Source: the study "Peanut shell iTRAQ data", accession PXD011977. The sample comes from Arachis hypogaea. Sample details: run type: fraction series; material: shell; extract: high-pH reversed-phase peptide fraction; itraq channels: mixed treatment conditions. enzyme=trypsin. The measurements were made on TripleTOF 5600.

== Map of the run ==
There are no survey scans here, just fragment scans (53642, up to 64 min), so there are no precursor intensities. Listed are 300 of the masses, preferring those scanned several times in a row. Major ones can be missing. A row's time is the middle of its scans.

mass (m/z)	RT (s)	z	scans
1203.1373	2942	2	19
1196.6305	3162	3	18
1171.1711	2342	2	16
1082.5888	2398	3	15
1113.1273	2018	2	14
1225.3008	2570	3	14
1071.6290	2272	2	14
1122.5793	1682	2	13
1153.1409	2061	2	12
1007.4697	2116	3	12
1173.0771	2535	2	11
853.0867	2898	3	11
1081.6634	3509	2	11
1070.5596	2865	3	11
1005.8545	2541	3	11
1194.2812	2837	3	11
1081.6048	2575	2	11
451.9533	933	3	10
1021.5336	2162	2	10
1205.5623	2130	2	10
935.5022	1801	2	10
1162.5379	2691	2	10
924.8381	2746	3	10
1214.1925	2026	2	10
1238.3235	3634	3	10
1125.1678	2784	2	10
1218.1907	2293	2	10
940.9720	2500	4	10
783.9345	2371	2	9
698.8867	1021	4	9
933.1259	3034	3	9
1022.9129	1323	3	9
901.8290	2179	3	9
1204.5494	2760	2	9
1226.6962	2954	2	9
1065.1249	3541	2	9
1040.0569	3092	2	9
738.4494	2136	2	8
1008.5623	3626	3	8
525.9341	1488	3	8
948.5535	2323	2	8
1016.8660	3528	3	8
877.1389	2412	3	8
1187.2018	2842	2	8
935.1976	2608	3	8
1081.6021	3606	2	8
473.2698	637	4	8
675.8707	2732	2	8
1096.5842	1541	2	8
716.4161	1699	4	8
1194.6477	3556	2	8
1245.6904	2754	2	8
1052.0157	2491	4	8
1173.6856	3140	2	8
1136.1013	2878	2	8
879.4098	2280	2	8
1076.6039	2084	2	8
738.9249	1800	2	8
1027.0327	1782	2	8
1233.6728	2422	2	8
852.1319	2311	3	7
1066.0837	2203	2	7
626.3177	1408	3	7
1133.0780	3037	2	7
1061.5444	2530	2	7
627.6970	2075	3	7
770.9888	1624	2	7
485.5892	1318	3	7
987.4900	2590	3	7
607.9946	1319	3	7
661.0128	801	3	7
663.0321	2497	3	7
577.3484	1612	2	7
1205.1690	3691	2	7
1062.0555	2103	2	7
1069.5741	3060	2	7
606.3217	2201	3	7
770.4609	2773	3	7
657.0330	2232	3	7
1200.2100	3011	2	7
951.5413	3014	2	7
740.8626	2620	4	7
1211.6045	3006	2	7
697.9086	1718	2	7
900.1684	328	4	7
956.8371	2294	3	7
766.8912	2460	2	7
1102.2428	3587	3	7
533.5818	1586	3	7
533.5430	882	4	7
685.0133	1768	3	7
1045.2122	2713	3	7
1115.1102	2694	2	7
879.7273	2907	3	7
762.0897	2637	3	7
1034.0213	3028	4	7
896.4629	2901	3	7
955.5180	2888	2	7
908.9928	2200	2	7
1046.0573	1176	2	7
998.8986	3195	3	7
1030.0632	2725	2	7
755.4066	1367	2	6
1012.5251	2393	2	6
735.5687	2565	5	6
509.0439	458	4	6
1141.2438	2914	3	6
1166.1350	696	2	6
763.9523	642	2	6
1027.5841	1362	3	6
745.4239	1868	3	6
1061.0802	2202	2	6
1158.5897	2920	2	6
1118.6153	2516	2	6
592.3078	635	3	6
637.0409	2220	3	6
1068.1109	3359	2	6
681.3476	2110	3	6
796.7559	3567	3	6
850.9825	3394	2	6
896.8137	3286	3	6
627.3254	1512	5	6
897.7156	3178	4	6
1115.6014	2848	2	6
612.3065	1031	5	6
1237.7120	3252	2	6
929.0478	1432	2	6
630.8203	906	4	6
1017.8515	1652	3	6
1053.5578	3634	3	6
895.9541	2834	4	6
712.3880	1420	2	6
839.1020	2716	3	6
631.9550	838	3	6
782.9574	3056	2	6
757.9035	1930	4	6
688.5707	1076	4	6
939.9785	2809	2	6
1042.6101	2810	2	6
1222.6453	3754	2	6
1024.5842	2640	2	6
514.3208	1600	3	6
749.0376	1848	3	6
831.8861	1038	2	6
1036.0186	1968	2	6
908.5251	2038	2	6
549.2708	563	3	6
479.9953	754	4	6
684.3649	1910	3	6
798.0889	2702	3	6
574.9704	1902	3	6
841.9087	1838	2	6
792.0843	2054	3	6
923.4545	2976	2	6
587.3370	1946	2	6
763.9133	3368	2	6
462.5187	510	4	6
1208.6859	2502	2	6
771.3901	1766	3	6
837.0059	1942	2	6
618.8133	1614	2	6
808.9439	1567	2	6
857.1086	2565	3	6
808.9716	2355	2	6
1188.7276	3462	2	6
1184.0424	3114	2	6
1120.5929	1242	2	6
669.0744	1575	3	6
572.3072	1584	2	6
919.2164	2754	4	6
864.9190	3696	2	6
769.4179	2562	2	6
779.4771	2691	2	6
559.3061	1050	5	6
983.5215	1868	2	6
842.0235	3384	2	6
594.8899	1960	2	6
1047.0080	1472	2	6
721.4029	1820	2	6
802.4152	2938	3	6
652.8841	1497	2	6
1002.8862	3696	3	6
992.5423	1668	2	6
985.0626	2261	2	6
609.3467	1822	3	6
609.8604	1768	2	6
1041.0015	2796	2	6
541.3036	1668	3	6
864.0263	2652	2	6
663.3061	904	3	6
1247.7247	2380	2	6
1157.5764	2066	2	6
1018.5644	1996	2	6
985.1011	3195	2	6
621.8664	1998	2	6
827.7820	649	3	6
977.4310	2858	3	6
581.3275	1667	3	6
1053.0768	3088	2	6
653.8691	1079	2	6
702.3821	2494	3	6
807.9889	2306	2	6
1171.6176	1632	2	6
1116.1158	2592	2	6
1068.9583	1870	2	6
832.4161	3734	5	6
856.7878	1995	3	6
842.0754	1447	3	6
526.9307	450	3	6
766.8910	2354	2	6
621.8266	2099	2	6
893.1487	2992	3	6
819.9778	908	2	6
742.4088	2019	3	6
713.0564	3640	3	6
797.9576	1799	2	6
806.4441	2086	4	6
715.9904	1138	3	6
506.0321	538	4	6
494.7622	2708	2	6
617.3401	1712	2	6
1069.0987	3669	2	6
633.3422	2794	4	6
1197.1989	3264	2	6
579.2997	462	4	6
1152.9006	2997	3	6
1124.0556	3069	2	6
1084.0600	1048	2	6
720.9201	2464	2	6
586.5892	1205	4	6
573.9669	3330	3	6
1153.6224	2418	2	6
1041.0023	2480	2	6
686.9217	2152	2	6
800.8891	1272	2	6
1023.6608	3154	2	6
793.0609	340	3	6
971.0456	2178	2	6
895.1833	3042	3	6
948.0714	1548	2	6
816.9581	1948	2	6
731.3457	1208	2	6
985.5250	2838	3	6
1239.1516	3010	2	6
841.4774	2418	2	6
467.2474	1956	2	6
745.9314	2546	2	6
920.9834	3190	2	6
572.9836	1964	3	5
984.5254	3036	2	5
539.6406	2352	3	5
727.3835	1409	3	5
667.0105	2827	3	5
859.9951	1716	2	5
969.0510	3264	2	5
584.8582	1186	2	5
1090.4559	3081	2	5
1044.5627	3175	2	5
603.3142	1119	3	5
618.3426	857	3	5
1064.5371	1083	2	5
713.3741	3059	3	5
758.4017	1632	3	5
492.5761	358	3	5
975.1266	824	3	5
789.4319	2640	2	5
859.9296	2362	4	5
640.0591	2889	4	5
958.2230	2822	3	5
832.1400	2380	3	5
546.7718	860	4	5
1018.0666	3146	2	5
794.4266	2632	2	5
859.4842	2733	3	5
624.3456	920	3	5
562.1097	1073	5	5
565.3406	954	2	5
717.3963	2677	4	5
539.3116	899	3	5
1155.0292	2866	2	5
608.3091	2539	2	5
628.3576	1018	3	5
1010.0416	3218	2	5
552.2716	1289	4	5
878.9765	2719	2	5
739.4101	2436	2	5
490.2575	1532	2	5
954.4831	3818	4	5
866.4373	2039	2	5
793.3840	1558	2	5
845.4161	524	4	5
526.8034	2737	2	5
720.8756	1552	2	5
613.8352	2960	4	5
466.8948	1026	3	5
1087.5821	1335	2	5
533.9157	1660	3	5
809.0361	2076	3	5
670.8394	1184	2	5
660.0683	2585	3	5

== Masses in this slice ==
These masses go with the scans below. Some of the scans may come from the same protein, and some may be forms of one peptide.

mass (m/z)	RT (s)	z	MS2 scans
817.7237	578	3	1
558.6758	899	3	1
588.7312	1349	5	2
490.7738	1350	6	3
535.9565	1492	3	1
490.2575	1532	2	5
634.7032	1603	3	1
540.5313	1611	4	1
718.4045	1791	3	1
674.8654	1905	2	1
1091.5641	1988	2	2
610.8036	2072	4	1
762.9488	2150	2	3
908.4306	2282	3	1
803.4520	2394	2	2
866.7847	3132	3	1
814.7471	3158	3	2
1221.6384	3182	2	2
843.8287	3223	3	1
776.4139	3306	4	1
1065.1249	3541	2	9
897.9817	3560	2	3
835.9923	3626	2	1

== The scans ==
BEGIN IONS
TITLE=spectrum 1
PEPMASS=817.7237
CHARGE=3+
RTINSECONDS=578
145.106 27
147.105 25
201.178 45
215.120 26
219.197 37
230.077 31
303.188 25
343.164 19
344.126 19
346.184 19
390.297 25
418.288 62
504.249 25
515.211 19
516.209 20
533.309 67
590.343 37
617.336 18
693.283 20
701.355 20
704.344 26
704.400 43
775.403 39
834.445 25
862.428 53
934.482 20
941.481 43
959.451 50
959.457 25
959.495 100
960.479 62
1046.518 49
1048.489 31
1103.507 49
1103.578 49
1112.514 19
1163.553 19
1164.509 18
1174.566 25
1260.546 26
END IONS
Proposed peptide: [iTRAQ8plex]-LN[Deamidated]GNETNNNAGSPSASLNSAGR selected as M+1 (probable, 90%)
Peaks accounted for: 390.297 is a1, 504.249 is y5, 590.343 is b3, 617.336 is y6, 704.400 is b4, 775.403 is y8, 862.428 is y9, 934.482 is b6, 941.481 is y10-H2O, 959.451 is y20^2+, 959.495 is y10, 1046.518 is y11, 1174.566 is y13

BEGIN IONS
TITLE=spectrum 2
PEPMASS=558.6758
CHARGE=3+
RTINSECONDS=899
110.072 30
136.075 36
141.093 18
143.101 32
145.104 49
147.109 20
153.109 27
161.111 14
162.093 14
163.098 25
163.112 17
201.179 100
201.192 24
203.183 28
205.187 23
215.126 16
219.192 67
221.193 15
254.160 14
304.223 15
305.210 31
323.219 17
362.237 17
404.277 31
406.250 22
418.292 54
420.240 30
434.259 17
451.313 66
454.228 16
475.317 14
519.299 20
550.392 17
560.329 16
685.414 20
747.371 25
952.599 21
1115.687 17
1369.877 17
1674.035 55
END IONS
Proposed peptide: [iTRAQ8plex]-LPRPENLVK[iTRAQ8plex] (favoured, 70%); [iTRAQ8plex]-LGGSTLRFSK[iTRAQ8plex] (outside chance, 5%); other (outside chance, 25%)
Peaks accounted for under the best match: 305.210 is whole tag, 418.292 is b1, 451.313 is y1, 550.392 is y2

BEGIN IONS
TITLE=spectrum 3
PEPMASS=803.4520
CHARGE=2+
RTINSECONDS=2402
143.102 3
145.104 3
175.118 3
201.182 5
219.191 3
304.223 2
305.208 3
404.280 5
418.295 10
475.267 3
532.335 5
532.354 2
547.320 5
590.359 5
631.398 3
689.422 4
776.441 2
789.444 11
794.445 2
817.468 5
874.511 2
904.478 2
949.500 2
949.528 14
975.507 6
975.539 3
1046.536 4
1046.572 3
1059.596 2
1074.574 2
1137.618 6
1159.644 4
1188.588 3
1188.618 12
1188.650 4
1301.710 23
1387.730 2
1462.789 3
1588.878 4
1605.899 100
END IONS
Proposed peptide: [iTRAQ8plex]-LNVADIEATLSR (secure, 99%)
Peaks accounted for: 175.118 is y1, 418.295 is b1, 532.335 is b2, 547.320 is y5, 789.444 is y7, 794.445 is precursor-H2O^2+, 817.468 is b5, 904.478 is y8, 975.507 is y9, 1059.596 is b7, 1074.574 is y10, 1188.618 is y11, 1605.899 is precursor

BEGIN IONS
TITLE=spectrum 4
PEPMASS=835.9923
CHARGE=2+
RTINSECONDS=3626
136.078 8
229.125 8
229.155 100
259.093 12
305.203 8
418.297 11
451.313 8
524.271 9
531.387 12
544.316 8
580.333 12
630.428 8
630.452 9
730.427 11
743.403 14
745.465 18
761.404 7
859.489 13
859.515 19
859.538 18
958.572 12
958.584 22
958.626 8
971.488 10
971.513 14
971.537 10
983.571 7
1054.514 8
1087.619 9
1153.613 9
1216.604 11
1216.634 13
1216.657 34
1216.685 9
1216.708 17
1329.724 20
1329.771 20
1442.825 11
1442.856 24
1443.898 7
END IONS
Proposed peptide: [iTRAQ8plex]-LLVDNVEELLPI (secure, 99%)
Peaks accounted for: 229.155 is y2, 259.093 is internal EE, 418.297 is b1, 531.387 is b2, 630.452 is b3, 745.465 is b4, 859.515 is b5, 958.584 is b6, 1087.619 is b7, 1216.685 is b8, 1329.771 is b9, 1442.856 is b10

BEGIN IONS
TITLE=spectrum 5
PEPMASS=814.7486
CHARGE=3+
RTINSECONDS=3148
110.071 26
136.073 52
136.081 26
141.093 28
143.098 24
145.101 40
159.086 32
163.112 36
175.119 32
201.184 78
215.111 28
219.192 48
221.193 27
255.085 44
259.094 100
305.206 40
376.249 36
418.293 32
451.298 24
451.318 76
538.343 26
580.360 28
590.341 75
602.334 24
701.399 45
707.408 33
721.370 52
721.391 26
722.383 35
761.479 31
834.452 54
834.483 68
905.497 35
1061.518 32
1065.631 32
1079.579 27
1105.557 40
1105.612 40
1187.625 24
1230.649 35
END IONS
Proposed peptide: [iTRAQ8plex]-AVDMLVGDIYGGMDYSK[iTRAQ8plex] (probable, 90%)
Peaks accounted for: 136.073 is immonium Y, 376.249 is b1, 451.318 is y1, 538.343 is y2, 590.341 is b3, 721.391 is b4, 834.483 is b5, 1061.518 is y7

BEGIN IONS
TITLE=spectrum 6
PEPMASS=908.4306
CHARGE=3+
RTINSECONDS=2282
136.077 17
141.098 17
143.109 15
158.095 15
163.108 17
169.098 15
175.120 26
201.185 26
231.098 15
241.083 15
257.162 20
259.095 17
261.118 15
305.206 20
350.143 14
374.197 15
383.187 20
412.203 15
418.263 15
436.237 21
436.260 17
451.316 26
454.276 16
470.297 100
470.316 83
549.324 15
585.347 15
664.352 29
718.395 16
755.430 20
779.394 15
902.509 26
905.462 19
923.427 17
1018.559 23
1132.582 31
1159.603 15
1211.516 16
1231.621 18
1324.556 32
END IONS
Proposed peptide: [iTRAQ8plex]-MLDDGSGNDN[Deamidated]PAVDDFAVDPVVR (uncertain, 40%); [iTRAQ8plex]-MLDDGSGN[Deamidated]DNPAVDDFAVDPVVR (outside chance, 30%); [iTRAQ8plex]-MLDDGSGNDNPAVDDFAVDPVVR selected as M+1 (outside chance, 25%)
Peaks accounted for under the best match: 158.095 is y1-NH3, 169.098 is internal PA, 175.120 is y1, 257.162 is y2-NH3, 436.260 is b1, 470.316 is y4, 585.347 is y5, 664.352 is b3, 755.430 is y7, 779.394 is b4, 902.509 is y8, 923.427 is b6, 1132.582 is y10, 1231.621 is y11, 1324.556 is b10

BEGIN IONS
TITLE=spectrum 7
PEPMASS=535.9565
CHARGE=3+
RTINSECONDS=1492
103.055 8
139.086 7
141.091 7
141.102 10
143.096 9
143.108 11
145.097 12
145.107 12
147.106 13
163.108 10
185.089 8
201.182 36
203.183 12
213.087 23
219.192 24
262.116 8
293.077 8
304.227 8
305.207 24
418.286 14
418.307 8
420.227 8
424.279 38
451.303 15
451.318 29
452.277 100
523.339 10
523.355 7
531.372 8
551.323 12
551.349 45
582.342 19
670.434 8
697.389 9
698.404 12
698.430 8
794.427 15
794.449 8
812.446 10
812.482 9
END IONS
Proposed peptide: [iTRAQ8plex]-FVFNPDMK[iTRAQ8plex] (secure, 99%)
Peaks accounted for: 213.087 is internal PD, 424.279 is a1, 451.318 is y1, 452.277 is b1, 523.355 is a2, 551.349 is b2, 670.434 is a3, 697.389 is y3, 698.430 is b3, 794.449 is y4, 812.446 is b4

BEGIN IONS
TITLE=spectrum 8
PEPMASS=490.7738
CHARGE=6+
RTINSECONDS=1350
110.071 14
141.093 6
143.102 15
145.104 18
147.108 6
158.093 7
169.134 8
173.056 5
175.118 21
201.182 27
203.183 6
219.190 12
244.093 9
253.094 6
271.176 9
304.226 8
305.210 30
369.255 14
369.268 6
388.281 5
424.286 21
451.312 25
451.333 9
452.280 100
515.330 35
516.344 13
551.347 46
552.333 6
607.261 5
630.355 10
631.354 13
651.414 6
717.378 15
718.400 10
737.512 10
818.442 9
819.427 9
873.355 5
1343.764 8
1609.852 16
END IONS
Proposed peptide: [iTRAQ8plex]-K[iTRAQ8plex]PWAHDHEPVGTLLEAVK[iTRAQ8plex] (uncertain, 60%); other (uncertain, 40%)
Peaks accounted for: 110.071 is immonium H, 305.210 is whole tag, 369.255 is b1^2+, 451.312 is y1, 737.512 is b1, 1343.764 is b6, 1609.852 is b8

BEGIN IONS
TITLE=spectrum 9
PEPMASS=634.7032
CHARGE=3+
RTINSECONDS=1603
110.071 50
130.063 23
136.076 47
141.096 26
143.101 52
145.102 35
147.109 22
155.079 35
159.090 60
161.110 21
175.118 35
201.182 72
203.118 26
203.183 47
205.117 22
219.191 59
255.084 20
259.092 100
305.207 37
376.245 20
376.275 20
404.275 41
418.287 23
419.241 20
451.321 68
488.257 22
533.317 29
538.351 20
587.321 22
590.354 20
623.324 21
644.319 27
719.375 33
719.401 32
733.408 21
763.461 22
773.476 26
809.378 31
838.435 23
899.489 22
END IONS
Proposed peptide: [iTRAQ8plex]-VWEPTLVPGAPK[iTRAQ8plex] (probable, 90%)
Peaks accounted for: 159.090 is immonium W, 305.207 is whole tag, 404.275 is b1, 451.321 is y1, 590.354 is b2, 719.401 is b3, 773.476 is y5, 899.489 is b5-H2O

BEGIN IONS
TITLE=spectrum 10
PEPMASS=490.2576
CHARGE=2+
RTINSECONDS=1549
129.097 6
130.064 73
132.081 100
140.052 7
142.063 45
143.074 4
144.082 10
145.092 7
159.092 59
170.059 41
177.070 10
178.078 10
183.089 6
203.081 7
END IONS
Proposed peptide: not identified

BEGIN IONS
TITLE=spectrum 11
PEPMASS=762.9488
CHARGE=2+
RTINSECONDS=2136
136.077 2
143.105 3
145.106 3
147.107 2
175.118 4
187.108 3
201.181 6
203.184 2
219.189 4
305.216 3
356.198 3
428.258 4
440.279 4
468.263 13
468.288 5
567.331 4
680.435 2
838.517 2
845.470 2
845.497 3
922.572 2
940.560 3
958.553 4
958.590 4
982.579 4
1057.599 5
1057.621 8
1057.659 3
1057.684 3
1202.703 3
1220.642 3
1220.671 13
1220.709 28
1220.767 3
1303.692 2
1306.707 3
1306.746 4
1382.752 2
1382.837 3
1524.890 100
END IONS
Proposed peptide: [iTRAQ8plex]-YVLQNILTTR (probable, 90%)
Peaks accounted for: 136.077 is immonium Y, 175.118 is y1, 440.279 is a1, 468.263 is b1, 567.331 is b2, 680.435 is b3, 845.497 is y7, 940.560 is y8-H2O, 958.553 is y8, 1057.621 is y9, 1524.890 is precursor

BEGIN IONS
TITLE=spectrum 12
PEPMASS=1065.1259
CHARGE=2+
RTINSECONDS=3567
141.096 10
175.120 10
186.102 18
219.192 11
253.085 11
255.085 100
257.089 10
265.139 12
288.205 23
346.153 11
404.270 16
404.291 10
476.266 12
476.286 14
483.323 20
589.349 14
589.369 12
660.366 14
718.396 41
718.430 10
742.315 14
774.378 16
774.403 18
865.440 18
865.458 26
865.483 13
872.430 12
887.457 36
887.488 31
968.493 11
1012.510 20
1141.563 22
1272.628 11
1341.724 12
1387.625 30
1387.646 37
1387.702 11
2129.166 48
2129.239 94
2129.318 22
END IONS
Proposed peptide: [iTRAQ8plex]-VIGTLLGSVLPDGTVDIR (probable, 90%)
Peaks accounted for: 175.120 is y1, 288.205 is y2, 660.366 is y6, 872.430 is y8, 968.493 is y9-NH3, 1341.724 is y13, 2129.239 is precursor

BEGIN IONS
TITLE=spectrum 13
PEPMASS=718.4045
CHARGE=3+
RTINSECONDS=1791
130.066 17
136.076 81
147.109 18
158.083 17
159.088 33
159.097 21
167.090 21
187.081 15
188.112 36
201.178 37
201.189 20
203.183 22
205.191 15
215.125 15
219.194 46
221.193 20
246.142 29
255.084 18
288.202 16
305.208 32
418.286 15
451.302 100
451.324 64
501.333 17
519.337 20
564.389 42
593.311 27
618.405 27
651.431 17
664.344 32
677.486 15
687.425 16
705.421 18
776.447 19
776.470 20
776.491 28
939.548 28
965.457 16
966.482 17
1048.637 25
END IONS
Proposed peptide: [iTRAQ8plex]-LTVSAYYTSGEIIK[iTRAQ8plex] (probable, 90%)
Peaks accounted for: 136.076 is immonium Y, 451.324 is y1, 501.333 is b2-H2O, 519.337 is b2, 618.405 is b3, 677.486 is y3, 687.425 is b4-H2O, 776.491 is b5, 939.548 is b6

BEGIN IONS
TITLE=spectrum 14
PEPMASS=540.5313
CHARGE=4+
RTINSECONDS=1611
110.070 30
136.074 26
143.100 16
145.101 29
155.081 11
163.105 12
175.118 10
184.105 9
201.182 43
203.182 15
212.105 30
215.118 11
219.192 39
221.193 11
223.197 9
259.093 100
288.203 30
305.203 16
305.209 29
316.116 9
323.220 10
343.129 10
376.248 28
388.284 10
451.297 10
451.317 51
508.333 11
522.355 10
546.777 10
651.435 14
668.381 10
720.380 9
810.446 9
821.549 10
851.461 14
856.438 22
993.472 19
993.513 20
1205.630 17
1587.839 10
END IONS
Proposed peptide: not identified

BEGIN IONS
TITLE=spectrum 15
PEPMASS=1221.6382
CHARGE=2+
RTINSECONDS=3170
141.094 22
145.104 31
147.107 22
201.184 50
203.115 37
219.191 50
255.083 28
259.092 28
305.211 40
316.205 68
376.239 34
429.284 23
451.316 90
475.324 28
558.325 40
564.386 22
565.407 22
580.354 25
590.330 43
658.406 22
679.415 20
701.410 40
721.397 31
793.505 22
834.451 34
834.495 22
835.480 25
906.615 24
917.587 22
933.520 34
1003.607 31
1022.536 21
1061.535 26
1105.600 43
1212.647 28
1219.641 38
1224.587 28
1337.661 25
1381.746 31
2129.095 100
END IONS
The same neutral mass as scan 5, at another charge and at about the same time. The peaks in common include that scan's b4, y1 and y7.
Proposed peptide: [iTRAQ8plex]-AVDMLVGDIYGGMDYSK[iTRAQ8plex] (secure, 99%)
Peaks accounted for: 451.316 is y1, 475.324 is b2, 701.410 is y3, 721.397 is b4, 933.520 is b6, 1061.535 is y7, 1105.600 is b8, 1212.647 is precursor-H2O^2+, 1224.587 is y8, 1337.661 is y9, 1381.746 is b10

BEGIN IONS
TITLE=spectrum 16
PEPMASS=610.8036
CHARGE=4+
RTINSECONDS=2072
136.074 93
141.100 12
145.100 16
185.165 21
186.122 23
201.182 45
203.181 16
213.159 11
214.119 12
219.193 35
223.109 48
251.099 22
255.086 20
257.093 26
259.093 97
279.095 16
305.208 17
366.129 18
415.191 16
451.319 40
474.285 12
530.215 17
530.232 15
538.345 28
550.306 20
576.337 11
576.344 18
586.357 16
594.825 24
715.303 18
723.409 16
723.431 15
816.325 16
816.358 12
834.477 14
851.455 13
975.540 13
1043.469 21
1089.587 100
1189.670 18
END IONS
Proposed peptide: [iTRAQ8plex]-TSGVSDYFAQDELHGLALGR (uncertain, 60%); [iTRAQ8plex]-LSAC[Carbamidomethyl]ETMGSATTIC[Carbamidomethyl]SDK[iTRAQ8plex] (outside chance, 10%); other (outside chance, 30%)
Peaks accounted for under the best match: 136.074 is immonium Y, 550.306 is b3, 586.357 is y6, 723.431 is y7, 851.455 is b6

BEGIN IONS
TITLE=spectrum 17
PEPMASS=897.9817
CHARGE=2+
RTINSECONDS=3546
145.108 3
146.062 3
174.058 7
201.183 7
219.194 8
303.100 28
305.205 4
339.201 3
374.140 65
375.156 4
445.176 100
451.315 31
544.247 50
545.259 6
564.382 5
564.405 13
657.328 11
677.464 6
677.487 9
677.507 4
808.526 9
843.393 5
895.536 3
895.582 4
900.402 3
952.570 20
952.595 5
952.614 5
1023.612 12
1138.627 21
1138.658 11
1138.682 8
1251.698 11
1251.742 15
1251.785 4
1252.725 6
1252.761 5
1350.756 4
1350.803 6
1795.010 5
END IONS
Proposed peptide: [Acetyl]-MEAAVIDAGSMLLK[iTRAQ8plex] (secure, 99%)
Peaks accounted for: 146.062 is a1, 174.058 is b1, 303.100 is b2, 374.140 is b3, 445.176 is b4, 451.315 is y1, 544.247 is b5, 564.405 is y2, 657.328 is b6, 677.487 is y3, 808.526 is y4, 843.393 is b8, 900.402 is b9, 952.570 is y6, 1023.612 is y7, 1138.658 is y8, 1251.742 is y9, 1350.803 is y10

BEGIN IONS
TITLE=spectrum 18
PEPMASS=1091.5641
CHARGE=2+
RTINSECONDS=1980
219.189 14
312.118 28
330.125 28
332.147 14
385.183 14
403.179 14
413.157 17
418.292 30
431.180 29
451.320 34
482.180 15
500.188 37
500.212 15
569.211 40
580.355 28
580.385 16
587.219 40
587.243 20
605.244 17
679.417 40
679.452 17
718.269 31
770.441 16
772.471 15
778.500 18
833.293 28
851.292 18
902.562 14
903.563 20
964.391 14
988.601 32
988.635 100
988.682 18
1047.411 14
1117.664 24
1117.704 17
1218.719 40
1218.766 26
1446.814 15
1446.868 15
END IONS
Proposed peptide: [Acetyl]-GTETSSMDITEPLVVEK[iTRAQ8plex] (secure, 99%)
Peaks accounted for: 312.118 is b3-H2O, 330.125 is b3, 332.147 is internal TET, 403.179 is a4, 431.180 is b4, 451.320 is y1, 580.355 is y2, 605.244 is b6, 679.417 is y3, 718.269 is b7-H2O, 778.500 is y4, 833.293 is b8-H2O, 964.391 is b9, 988.635 is y6, 1047.411 is b10-H2O, 1117.664 is y7, 1218.719 is y8, 1446.814 is y10

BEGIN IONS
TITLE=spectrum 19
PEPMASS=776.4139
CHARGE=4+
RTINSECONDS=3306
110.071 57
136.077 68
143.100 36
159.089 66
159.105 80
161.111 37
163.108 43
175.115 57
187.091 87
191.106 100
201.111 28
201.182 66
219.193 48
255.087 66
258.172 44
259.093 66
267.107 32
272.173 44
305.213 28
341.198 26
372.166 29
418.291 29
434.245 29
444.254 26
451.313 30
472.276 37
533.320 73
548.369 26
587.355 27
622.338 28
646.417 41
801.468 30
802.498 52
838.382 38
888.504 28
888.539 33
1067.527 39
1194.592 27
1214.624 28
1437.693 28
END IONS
Proposed peptide: [iTRAQ8plex]-EVIVGWYSTGLGVTGGSALIHEFYSR (uncertain, 60%); other (uncertain, 40%)
Peaks accounted for: 110.071 is immonium H, 136.077 is immonium Y, 159.089 is immonium W, 305.213 is whole tag, 533.320 is b2, 646.417 is b3, 802.498 is b5, 838.382 is y6, 1437.693 is y13

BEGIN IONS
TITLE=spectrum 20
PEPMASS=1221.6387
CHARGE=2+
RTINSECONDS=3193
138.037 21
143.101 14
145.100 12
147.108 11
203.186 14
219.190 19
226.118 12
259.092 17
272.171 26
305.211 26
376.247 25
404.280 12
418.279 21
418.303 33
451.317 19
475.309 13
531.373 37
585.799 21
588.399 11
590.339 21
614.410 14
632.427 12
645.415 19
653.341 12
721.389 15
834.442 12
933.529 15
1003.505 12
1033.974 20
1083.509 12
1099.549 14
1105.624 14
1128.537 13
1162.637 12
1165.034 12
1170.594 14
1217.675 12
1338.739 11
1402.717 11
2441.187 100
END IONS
Same precursor as scan 15 and at about the same time. Recurring here: scan 15's b4, b6 and y1.
Proposed peptide: [iTRAQ8plex]-AVDMLVGDIYGGMDYSK[iTRAQ8plex] (probable, 90%)
Peaks accounted for: 305.211 is whole tag, 376.247 is b1, 451.317 is y1, 475.309 is b2, 590.339 is b3, 721.389 is b4, 933.529 is b6

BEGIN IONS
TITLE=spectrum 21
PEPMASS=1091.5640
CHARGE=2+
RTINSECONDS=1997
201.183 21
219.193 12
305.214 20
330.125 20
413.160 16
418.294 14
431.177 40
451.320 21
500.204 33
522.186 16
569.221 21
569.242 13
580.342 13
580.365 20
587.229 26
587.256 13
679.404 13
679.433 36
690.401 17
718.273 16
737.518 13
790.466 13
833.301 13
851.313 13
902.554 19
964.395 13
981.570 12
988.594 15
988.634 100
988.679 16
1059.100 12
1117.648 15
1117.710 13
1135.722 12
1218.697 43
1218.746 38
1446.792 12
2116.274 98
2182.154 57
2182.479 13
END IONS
Same precursor as scan 18 and at about the same time. Shared peaks include that scan's b3, b4, b9, y1, y2, y3, y6 and y8.
Proposed peptide: [Acetyl]-GTETSSMDITEPLVVEK[iTRAQ8plex] (secure, 99%)
Peaks accounted for: 305.214 is whole tag, 330.125 is b3, 413.160 is b4-H2O, 431.177 is b4, 451.320 is y1, 500.204 is b5-H2O, 580.365 is y2, 587.229 is b6-H2O, 679.433 is y3, 718.273 is b7-H2O, 833.301 is b8-H2O, 851.313 is b8, 964.395 is b9, 988.634 is y6, 1218.746 is y8

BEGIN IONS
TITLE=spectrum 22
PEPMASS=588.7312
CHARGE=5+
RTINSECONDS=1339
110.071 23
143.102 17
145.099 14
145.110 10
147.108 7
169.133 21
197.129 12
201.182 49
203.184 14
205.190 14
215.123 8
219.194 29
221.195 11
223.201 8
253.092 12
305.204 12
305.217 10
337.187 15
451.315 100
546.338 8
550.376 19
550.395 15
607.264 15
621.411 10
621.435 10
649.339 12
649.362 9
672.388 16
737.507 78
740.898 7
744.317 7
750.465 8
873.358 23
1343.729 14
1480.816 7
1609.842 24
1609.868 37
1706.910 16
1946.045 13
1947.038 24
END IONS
Proposed peptide: [iTRAQ8plex]-K[iTRAQ8plex]PWAHDHEPVGTLLEAVK[iTRAQ8plex] (secure, 99%)
Peaks accounted for: 110.071 is immonium H, 169.133 is internal PV-CO, 197.129 is internal PV, 253.092 is internal HD, 451.315 is y1, 546.338 is b4^2+, 550.395 is y2, 607.264 is internal PWAHD, 621.435 is y3, 672.388 is b6^2+, 737.507 is b1, 744.317 is internal PWAHDH, 750.465 is y4, 1480.816 is b7, 1609.868 is b8, 1706.910 is b9, 1946.045 is b12-H2O, 1947.038 is b12-NH3

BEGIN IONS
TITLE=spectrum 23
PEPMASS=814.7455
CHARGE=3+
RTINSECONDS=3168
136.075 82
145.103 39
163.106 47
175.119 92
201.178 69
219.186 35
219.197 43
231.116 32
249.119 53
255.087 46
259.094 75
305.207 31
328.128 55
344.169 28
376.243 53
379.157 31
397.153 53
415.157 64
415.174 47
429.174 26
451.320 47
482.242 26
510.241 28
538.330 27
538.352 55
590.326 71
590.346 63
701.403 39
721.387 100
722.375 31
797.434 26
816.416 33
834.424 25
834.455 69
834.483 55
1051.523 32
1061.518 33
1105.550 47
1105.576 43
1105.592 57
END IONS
The same precursor as scan 5 and at about the same time. Recurring here: that scan's b1, b3, b4, b5, y1, y2 and y7.
Proposed peptide: [iTRAQ8plex]-AVDMLVGDIYGGMDYSK[iTRAQ8plex] (secure, 99%)
Peaks accounted for: 136.075 is immonium Y, 376.243 is b1, 451.320 is y1, 538.352 is y2, 590.346 is b3, 701.403 is y3, 721.387 is b4, 834.483 is b5, 1061.518 is y7, 1105.592 is b8

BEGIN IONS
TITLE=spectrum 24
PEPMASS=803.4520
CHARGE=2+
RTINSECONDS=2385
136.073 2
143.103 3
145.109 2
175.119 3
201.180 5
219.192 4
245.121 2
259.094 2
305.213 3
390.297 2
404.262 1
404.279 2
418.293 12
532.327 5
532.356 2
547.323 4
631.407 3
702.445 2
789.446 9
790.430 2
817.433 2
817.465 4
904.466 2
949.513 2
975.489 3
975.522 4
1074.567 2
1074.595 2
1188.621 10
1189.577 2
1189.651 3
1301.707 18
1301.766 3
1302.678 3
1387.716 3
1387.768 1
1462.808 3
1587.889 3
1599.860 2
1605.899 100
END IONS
The same precursor as scan 3 and at about the same time. The peaks in common include scan 3's b5, y1, y5, y7, y8, y9, y10 and y11.
Proposed peptide: [iTRAQ8plex]-LNVADIEATLSR (secure, 99%)
Peaks accounted for: 175.119 is y1, 245.121 is y2-NH3, 305.213 is whole tag, 390.297 is a1, 418.293 is b1, 547.323 is y5, 631.407 is b3, 702.445 is b4, 789.446 is y7, 817.465 is b5, 904.466 is y8, 975.522 is y9, 1074.567 is y10, 1188.621 is y11

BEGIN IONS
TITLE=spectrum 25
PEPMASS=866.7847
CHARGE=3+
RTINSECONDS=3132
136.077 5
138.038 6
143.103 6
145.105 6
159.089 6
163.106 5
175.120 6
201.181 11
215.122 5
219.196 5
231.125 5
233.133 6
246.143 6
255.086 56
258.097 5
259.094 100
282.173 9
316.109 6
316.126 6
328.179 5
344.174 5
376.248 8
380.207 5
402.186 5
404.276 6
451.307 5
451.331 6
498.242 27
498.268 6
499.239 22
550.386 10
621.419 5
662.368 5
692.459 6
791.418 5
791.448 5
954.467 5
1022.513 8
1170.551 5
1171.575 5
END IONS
Proposed peptide: [iTRAQ8plex]-ATGQEYSELLSEFM[Oxidation]AAVK[iTRAQ8plex] (probable, 90%)
Peaks accounted for: 136.077 is immonium Y, 376.248 is b1, 550.386 is y2, 621.419 is y3, 662.368 is b4, 692.459 is y4, 791.418 is b5, 954.467 is b6, 1170.551 is b8

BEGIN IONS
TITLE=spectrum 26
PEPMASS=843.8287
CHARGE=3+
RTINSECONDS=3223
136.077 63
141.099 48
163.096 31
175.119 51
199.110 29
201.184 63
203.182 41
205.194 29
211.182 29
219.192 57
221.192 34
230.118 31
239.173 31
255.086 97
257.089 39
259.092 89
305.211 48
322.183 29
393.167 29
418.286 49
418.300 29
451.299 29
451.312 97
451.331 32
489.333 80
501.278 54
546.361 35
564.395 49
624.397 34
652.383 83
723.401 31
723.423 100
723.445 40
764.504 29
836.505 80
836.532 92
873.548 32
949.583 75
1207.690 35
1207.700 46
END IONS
Proposed peptide: [iTRAQ8plex]-LAYAILFPEPSTSASLLK[iTRAQ8plex] (secure, 99%)
Peaks accounted for: 136.077 is immonium Y, 305.211 is whole tag, 418.286 is y5^2+, 418.300 is b1, 451.312 is y1, 489.333 is b2, 564.395 is y2, 624.397 is a3, 723.445 is b4, 764.504 is y4, 836.532 is b5, 1207.700 is y9

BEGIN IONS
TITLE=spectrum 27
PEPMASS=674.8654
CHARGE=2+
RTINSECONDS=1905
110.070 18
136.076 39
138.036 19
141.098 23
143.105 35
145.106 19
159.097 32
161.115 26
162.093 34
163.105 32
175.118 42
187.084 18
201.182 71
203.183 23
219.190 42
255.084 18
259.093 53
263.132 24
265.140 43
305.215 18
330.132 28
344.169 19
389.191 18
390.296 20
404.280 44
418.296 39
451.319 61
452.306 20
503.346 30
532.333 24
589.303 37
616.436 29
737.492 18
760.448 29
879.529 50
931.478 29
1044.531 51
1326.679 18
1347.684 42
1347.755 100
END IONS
Proposed peptide: [iTRAQ8plex]-LNLDEVWR (uncertain, 50%); other (uncertain, 50%)
Peaks accounted for: 175.118 is y1, 344.169 is y2-NH3, 390.296 is a1, 418.296 is b1, 532.333 is b2, 589.303 is y4, 760.448 is b4, 931.478 is y7

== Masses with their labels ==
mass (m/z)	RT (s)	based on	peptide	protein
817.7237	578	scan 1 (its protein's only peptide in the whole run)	[iTRAQ8plex]-LN[Deamidated]GNETNNNAGSPSASLNSAGR selected as M+1	J domain-containing protein (A0A444YVX1) (rests on one peptide)
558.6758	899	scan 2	[iTRAQ8plex]-LPRPENLVK[iTRAQ8plex] (uncertain)	Malic enzyme (A0A445D2W2), if the peptide is right
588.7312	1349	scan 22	[iTRAQ8plex]-K[iTRAQ8plex]PWAHDHEPVGTLLEAVK[iTRAQ8plex]	Malic enzyme (A0A445D2W2)
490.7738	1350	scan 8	[iTRAQ8plex]-K[iTRAQ8plex]PWAHDHEPVGTLLEAVK[iTRAQ8plex] (uncertain)	Malic enzyme (A0A445D2W2), if the peptide is right
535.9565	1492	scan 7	[iTRAQ8plex]-FVFNPDMK[iTRAQ8plex]	soluble epoxide hydrolase (A0A444YJW9)
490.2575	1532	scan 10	unlabelled	-
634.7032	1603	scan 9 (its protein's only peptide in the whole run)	[iTRAQ8plex]-VWEPTLVPGAPK[iTRAQ8plex]	AB hydrolase-1 domain-containing protein (A0A444ZMU5) (rests on one peptide)
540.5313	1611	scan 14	unlabelled	-
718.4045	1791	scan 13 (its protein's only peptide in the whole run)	[iTRAQ8plex]-LTVSAYYTSGEIIK[iTRAQ8plex]	Legume lectin domain-containing protein (A0A444XRU7) (rests on one peptide)
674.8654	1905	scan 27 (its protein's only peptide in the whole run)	[iTRAQ8plex]-LNLDEVWR (uncertain)	Uncharacterized protein (A0A444X690), if the peptide is right (rests on one peptide)
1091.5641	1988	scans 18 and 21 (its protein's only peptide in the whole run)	[Acetyl]-GTETSSMDITEPLVVEK[iTRAQ8plex]	Metal-nicotianamine transporter (A0A445CTT4) (rests on one peptide)
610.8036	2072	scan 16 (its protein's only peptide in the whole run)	[iTRAQ8plex]-TSGVSDYFAQDELHGLALGR (uncertain)	methylcrotonoyl-CoA carboxylase (A0A444X3D6), if the peptide is right (rests on one peptide)
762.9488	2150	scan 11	[iTRAQ8plex]-YVLQNILTTR	soluble epoxide hydrolase (A0A444YJW9)
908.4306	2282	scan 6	[iTRAQ8plex]-MLDDGSGNDN[Deamidated]PAVDDFAVDPVVR (modification uncertain)	Actin-related protein 7 (A0A445BZ10)
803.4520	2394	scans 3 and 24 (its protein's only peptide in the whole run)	[iTRAQ8plex]-LNVADIEATLSR	J domain-containing protein (A0A444YVX1) (rests on one peptide)
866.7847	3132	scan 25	[iTRAQ8plex]-ATGQEYSELLSEFM[Oxidation]AAVK[iTRAQ8plex]	Malic enzyme (A0A445D2W2)
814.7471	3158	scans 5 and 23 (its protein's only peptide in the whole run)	[iTRAQ8plex]-AVDMLVGDIYGGMDYSK[iTRAQ8plex]	pantothenate kinase (A0A445DPK0) (rests on one peptide)
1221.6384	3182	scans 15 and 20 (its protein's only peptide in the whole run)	[iTRAQ8plex]-AVDMLVGDIYGGMDYSK[iTRAQ8plex]	pantothenate kinase (A0A445DPK0) (rests on one peptide)
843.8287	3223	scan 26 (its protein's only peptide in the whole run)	[iTRAQ8plex]-LAYAILFPEPSTSASLLK[iTRAQ8plex]	Uncharacterized protein (A0A444ZVY7) (rests on one peptide)
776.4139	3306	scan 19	[iTRAQ8plex]-EVIVGWYSTGLGVTGGSALIHEFYSR (uncertain)	Eukaryotic translation initiation factor 3 subunit F (A0A444X2Q0), if the peptide is right
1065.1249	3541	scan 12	[iTRAQ8plex]-VIGTLLGSVLPDGTVDIR	Eukaryotic translation initiation factor 3 subunit F (A0A444X2Q0)
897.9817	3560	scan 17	[Acetyl]-MEAAVIDAGSMLLK[iTRAQ8plex]	Actin-related protein 7 (A0A445BZ10)
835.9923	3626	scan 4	[iTRAQ8plex]-LLVDNVEELLPI	Malic enzyme (A0A445D2W2)

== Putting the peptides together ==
- Scans 1, 3 and 24: 2 peptides of J domain-containing protein (Ahy_B06g085851, A0A444YVX1). These scans cover residues 271-282 and 334-355 of its 402 residues.
- Scans 4, 22 and 25: 3 peptides of Malic enzyme (Ahy_A05g023259, A0A445D2W2). These scans cover residues 141-152, 268-285 and 406-423 of its 606 residues. Scans 2 and 8 may belong here too.
- Scans 6 and 17: 2 peptides of Actin-related protein 7 (Ahy_A08g040381, A0A445BZ10). These scans cover residues 32-45 and 66-88 of its 392 residues.
- Scans 7 and 11: 2 peptides of soluble epoxide hydrolase (Ahy_B06g080999, A0A444YJW9). These scans cover residues 171-180 and 192-199 of its 644 residues.